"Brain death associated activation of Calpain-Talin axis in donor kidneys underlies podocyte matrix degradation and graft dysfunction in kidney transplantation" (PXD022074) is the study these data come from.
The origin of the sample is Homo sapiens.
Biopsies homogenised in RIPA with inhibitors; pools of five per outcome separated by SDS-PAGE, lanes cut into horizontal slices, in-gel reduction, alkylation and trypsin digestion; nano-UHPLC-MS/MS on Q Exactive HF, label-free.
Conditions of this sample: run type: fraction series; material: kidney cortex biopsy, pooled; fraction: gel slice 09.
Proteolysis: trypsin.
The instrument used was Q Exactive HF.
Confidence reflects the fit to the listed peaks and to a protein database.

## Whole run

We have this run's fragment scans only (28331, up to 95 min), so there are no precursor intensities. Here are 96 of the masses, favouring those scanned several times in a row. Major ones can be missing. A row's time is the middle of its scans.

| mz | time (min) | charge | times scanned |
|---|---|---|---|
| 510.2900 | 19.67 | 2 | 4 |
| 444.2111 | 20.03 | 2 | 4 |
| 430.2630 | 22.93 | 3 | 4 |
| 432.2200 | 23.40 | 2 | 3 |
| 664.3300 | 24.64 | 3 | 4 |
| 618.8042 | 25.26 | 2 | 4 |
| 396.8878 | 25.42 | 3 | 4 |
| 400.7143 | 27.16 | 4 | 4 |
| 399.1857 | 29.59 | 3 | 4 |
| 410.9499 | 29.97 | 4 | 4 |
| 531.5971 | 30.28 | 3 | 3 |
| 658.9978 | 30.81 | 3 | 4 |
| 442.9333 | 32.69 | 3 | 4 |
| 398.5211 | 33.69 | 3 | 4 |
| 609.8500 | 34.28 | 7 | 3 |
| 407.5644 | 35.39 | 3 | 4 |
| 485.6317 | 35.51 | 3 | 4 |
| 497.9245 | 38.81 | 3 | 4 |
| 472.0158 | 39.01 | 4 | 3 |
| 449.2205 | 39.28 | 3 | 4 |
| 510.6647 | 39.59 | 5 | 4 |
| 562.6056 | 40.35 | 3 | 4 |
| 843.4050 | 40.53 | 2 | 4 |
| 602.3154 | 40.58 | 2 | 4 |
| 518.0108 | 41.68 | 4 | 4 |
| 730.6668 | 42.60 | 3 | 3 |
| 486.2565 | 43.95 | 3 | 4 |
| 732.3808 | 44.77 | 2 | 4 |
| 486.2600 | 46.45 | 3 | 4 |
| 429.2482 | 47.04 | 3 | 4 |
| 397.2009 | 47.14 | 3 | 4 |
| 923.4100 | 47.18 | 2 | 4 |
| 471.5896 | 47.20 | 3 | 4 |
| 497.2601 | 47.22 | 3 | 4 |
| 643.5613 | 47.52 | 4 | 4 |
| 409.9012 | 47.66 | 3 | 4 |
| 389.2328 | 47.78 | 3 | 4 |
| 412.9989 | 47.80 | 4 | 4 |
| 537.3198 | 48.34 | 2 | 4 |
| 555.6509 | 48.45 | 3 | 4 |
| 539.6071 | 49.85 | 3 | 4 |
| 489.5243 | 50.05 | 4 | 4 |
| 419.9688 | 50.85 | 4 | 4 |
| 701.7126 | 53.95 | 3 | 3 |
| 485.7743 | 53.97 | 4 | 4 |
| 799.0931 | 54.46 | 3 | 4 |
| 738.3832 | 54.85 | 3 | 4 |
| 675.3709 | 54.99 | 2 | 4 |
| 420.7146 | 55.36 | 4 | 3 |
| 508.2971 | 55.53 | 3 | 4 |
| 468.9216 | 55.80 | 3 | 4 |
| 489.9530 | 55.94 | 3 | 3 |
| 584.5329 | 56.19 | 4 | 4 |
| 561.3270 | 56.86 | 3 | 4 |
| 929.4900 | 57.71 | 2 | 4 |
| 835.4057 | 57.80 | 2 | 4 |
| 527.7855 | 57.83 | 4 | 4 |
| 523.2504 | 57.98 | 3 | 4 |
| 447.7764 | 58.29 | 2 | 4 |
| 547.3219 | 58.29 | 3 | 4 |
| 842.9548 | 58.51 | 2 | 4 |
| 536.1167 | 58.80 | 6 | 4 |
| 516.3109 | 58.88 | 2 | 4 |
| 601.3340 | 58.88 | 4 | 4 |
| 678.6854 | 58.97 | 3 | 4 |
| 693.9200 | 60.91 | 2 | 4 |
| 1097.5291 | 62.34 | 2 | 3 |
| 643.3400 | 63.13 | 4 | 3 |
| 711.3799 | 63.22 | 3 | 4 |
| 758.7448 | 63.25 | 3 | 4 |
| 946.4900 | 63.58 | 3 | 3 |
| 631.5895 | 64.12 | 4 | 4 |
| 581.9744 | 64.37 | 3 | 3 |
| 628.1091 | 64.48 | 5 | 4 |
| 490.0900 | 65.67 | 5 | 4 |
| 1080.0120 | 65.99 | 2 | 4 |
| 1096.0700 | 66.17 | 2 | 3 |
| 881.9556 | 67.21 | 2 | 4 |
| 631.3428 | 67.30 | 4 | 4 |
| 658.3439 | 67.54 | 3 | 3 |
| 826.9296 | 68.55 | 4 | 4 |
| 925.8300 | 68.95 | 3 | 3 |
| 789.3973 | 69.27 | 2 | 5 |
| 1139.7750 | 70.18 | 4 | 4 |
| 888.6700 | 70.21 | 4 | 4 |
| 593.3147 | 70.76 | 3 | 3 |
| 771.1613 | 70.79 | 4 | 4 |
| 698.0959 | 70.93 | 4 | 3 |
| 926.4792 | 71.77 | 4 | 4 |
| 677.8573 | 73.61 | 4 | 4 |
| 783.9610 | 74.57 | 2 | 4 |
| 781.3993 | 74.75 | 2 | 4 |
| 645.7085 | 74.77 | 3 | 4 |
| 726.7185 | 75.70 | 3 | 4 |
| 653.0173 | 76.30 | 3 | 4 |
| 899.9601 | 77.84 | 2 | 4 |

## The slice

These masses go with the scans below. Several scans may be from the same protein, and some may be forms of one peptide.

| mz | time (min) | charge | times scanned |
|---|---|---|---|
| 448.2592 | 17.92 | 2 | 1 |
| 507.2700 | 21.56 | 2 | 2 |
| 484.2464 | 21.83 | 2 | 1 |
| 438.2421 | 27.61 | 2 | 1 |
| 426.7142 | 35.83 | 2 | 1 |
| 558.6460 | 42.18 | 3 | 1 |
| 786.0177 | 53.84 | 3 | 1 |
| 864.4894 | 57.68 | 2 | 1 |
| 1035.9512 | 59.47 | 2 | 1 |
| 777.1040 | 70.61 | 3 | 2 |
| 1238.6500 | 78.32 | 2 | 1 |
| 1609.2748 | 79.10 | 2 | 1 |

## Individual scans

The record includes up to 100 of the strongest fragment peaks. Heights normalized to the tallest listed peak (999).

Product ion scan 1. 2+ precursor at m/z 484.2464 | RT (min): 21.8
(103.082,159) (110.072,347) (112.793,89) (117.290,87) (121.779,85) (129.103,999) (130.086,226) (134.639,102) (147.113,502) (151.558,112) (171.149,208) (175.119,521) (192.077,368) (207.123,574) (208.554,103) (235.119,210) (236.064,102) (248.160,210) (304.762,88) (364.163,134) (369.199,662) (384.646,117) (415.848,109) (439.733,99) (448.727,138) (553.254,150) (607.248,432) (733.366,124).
First choice: [+26.0157]-AHENEITK - moderate
From: Decorin (DCN, P07585), if the peptide is right
Peak assignments: y1 147.113 | y2 248.160 | y6 733.366 | b2 235.119 | b3 364.163 | b5 607.248 | y1-H2O 129.103 | y1-NH3 130.086 | a2 207.123 | imm(H) 110.072

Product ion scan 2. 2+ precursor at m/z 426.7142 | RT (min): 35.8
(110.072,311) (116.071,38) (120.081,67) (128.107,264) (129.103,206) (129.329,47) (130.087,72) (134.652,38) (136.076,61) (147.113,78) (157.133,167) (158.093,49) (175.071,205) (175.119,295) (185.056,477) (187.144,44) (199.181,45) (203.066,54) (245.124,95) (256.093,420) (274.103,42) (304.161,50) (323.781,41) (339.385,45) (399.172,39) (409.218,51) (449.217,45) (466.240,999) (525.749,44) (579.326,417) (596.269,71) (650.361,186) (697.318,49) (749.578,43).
First choice: DSAIGFSR - very high
From: Lactotransferrin (LTF, P02788)
Peak assignments: y1 175.119 | y3 409.218 | y4 466.240 | y5 579.326 | y6 650.361 | b2 203.066 | b3 274.103 | y1-NH3 158.093 | y2-NH3 245.124 | y4-NH3 449.217 | b2-H2O 185.056 | b3-H2O 256.093 | a2 175.071 | imm(F) 120.081

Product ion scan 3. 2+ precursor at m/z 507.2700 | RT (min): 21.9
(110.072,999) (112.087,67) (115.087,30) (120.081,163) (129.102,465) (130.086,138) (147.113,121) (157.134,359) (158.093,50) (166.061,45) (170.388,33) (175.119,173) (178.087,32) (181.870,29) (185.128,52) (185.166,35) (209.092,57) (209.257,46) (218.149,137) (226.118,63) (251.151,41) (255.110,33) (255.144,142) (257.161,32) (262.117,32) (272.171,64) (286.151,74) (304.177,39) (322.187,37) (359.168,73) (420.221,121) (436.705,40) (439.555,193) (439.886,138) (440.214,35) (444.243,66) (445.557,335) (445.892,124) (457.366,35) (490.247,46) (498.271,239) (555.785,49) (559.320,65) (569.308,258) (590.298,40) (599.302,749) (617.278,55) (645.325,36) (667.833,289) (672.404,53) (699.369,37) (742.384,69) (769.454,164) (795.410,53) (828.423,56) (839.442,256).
First choice: no peptide assigned

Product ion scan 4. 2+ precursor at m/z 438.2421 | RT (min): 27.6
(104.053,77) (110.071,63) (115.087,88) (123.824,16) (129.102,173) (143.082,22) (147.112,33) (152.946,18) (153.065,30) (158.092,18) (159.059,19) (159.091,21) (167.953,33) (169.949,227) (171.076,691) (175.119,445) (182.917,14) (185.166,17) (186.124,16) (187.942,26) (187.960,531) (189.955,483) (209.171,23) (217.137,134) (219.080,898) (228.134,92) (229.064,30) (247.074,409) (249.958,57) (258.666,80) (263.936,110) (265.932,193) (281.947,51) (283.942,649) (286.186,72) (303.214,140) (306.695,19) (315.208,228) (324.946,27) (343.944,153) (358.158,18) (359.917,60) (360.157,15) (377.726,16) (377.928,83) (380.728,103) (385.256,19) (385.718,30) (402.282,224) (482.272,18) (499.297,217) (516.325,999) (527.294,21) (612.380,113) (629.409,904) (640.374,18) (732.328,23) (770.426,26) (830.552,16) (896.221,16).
First choice: DMINVKR - very high
From: Glycine--tRNA ligase (GARS1, P41250)
Peak assignments: y1 175.119 | y2 303.214 | y3 402.282 | y4 516.325 | y4++ 258.666 | y5 629.409 | y5++ 315.208 | y6++ 380.728 | b2 247.074 | b3 360.157 | y1-NH3 158.092 | y2-NH3 286.186 | y3-NH3 385.256 | y4-NH3 499.297 | y5-NH3 612.380 | y5-NH3++ 306.695 | b2-H2O 229.064 | a2 219.080 | int(IN) 228.134 | imm(M) 104.053

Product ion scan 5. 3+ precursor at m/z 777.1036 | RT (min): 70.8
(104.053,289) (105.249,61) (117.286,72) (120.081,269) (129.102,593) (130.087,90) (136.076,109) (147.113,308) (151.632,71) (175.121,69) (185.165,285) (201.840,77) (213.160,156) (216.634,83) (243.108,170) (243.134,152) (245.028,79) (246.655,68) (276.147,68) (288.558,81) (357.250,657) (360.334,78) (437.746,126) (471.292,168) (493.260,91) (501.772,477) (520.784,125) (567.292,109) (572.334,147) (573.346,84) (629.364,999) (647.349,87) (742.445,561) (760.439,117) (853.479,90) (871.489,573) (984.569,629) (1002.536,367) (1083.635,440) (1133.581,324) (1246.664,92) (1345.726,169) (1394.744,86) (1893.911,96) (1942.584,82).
First choice: KVTFNGLNQMIVIELGTNPLK - very high
From: Decorin (DCN, P07585)
Peak assignments: y1 147.113 | y3 357.250 | y4 471.292 | y5 572.334 | y6 629.364 | y7 742.445 | y8 871.489 | y9 984.569 | y10 1083.635 | b6 647.349 | b7 760.439 | b8++ 437.746 | b9 1002.536 | b9++ 501.772 | b10 1133.581 | b10++ 567.292 | b11 1246.664 | b12 1345.726 | y1-H2O 129.102 | y1-NH3 130.087 | y8-H2O 853.479 | b9-NH3++ 493.260 | int(IV-CO) 185.165 | int(IV) 213.160 | int(NQ) 243.108 | int(IE) 243.134 | imm(M) 104.053 | imm(F) 120.081

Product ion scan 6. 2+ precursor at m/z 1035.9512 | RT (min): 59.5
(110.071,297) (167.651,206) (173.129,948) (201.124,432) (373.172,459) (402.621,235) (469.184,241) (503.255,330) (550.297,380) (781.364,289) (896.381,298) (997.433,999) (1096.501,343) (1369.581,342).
First choice: SLGDVDDGDTVTDFMAQER - high
From: Ribosome-releasing factor 2, mitochondrial (GFM2, Q969S9)
Peak assignments: y4 503.255 | y6 781.364 | y7 896.381 | y8 997.433 | y9 1096.501 | y12 1369.581 | b2 201.124 | b4 373.172 | a2 173.129

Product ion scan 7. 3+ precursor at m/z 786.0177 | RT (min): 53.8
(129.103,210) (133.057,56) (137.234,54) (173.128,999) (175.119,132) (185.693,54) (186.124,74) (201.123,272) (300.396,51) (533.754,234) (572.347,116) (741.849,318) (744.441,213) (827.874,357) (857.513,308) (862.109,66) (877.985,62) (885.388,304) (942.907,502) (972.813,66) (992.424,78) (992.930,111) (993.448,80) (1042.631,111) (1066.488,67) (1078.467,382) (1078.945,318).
First choice: SLGDVDDGDTVTDFMAQERER - high
From: Ribosome-releasing factor 2, mitochondrial (GFM2, Q969S9)
Peak assignments: y1 175.119 | y8++ 533.754 | y12++ 741.849 | y14++ 827.874 | y15++ 885.388 | y16++ 942.907 | y17++ 992.424 | y19++ 1078.467 | b2 201.123 | a2 173.128 | y17++ M+1 992.930

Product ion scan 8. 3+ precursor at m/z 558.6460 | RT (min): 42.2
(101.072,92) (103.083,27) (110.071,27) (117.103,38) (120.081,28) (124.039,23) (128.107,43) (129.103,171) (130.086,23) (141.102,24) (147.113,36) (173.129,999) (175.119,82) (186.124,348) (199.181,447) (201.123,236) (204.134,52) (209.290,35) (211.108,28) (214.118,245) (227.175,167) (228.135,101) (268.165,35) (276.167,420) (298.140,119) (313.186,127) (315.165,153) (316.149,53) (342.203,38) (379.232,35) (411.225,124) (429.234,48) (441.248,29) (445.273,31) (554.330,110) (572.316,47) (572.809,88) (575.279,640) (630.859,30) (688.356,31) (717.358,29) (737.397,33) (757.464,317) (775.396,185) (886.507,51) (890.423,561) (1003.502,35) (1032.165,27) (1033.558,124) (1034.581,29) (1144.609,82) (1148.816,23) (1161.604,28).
First choice: TVNVVQFEPSKGAIGK - very high
From: Glycine--tRNA ligase (GARS1, P41250)
Peak assignments: y1 147.113 | y2 204.134 | y5 445.273 | y8 757.464 | y8++ 379.232 | y9 886.507 | y10 1033.558 | y11 1161.604 | y12++ 630.859 | y14++ 737.397 | b2 201.123 | b3 315.165 | y1-H2O 129.103 | y1-NH3 130.086 | y2-H2O 186.124 | y11-NH3 1144.609 | y11-H2O++ 572.316 | y11-NH3++ 572.809 | b3-NH3 298.140 | a2 173.129 | int(VNV) 313.186 | int(NVVQ) 441.248 | int(PSKGAI) 554.330 | imm(Q) 101.072 | imm(F) 120.081

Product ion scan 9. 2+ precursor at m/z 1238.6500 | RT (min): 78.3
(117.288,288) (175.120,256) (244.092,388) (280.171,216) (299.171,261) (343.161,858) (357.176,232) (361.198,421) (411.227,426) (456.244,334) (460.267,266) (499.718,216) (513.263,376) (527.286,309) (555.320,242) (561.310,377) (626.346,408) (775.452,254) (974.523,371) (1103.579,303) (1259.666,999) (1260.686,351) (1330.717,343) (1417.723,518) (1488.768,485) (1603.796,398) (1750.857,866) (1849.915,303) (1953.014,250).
First choice: VLDGAVAVFDASAGVEAQTLTVWR at M+1 - very high
From: Ribosome-releasing factor 2, mitochondrial (GFM2, Q969S9)
Peak assignments: y1 175.120 | y2 361.198 | y3 460.267 | y4 561.310 | y6 775.452 | y8 974.523 | y9 1103.579 | y11 1259.666 | y12 1330.717 | y13 1417.723 | y14 1488.768 | y15 1603.796 | y16 1750.857 | y17 1849.915 | b5 456.244 | b6 555.320 | b7 626.346 | int(DGA) 244.092 | int(GAVA) 299.171 | int(DGAV) 343.161 | int(LDGA) 357.176

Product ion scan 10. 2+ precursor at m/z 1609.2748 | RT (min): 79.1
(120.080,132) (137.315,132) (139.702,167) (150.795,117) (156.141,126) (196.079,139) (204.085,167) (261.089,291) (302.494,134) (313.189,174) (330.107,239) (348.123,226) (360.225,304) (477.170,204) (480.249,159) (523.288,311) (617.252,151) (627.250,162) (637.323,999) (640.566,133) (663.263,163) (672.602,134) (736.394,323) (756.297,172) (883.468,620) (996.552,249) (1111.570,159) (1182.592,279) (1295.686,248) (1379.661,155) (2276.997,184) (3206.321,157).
First choice: SEMESVLAQLDNYGQQELADLFVNYNVK - high
From: Glycine--tRNA ligase (GARS1, P41250)
Peak assignments: y3 360.225 | y4 523.288 | y5 637.323 | y6 736.394 | y7 883.468 | y8 996.552 | y9 1111.570 | y11 1295.686 | b3 348.123 | b4 477.170 | b6 663.263 | b3-H2O 330.107 | int(EM) 261.089 | int(LAQ) 313.189 | imm(F) 120.080

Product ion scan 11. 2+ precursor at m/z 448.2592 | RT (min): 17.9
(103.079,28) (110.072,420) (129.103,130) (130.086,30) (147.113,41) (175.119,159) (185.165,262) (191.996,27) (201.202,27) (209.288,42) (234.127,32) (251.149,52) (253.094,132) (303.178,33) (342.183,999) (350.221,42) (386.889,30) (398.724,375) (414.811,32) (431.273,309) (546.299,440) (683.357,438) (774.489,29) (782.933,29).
First choice: VLHDKQR - very high
From: Ribosome-releasing factor 2, mitochondrial (GFM2, Q969S9)
Peak assignments: y1 175.119 | y2 303.178 | y3 431.273 | y4 546.299 | y5 683.357 | y5++ 342.183 | y6++ 398.724 | b3 350.221 | a2 185.165 | int(LH) 251.149 | int(HD) 253.094 | imm(H) 110.072

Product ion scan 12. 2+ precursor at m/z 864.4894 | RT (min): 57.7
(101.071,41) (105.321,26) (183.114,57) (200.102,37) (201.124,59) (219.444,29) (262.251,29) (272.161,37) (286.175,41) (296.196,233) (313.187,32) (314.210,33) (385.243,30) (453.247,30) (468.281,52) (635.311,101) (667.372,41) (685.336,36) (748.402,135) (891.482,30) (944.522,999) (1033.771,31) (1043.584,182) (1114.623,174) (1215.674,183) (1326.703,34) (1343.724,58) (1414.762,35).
First choice: VTLAQTAVPVLC[+57.0215]GSALK - very high
From: Ribosome-releasing factor 2, mitochondrial (GFM2, Q969S9)
Peak assignments: y6 635.311 | y7 748.402 | y9 944.522 | y10 1043.584 | y11 1114.623 | y12 1215.674 | y13 1343.724 | y14 1414.762 | b2 201.124 | b3 314.210 | b4 385.243 | y13-NH3 1326.703 | b2-H2O 183.114 | b3-H2O 296.196 | b7-H2O 667.372 | int(AQ) 200.102 | int(TAV) 272.161 | int(TLA) 286.175 | int(LAQ) 313.187 | imm(Q) 101.071

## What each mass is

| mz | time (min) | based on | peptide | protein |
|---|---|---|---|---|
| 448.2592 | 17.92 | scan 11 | VLHDKQR | GFM2 |
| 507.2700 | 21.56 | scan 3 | unknown | - |
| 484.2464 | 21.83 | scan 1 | [+26.0157]-AHENEITK (uncertain) | DCN, if the peptide is right |
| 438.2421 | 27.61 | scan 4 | DMINVKR | GARS1 |
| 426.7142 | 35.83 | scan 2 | DSAIGFSR | LTF |
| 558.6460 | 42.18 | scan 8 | TVNVVQFEPSKGAIGK | GARS1 |
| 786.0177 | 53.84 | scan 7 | SLGDVDDGDTVTDFMAQERER | GFM2 |
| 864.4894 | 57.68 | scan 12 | VTLAQTAVPVLC[+57.0215]GSALK | GFM2 |
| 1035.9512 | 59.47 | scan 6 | SLGDVDDGDTVTDFMAQER | GFM2 |
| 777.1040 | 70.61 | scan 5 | KVTFNGLNQMIVIELGTNPLK | DCN |
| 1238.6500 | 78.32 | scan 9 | VLDGAVAVFDASAGVEAQTLTVWR at M+1 | GFM2 |
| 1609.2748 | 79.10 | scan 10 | SEMESVLAQLDNYGQQELADLFVNYNVK | GARS1 |

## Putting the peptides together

- Scans 4, 8 and 10: 3 peptides of Glycine--tRNA ligase (GARS1, P41250). These scans cover residues 237-264, 491-506 and 554-560 of its 739 residues.
- Scans 6, 7, 9, 11 and 12: 5 peptides of Ribosome-releasing factor 2, mitochondrial (GFM2, Q969S9). These scans cover residues 99-119, 158-181, 318-334 and 374-380 of its 779 residues.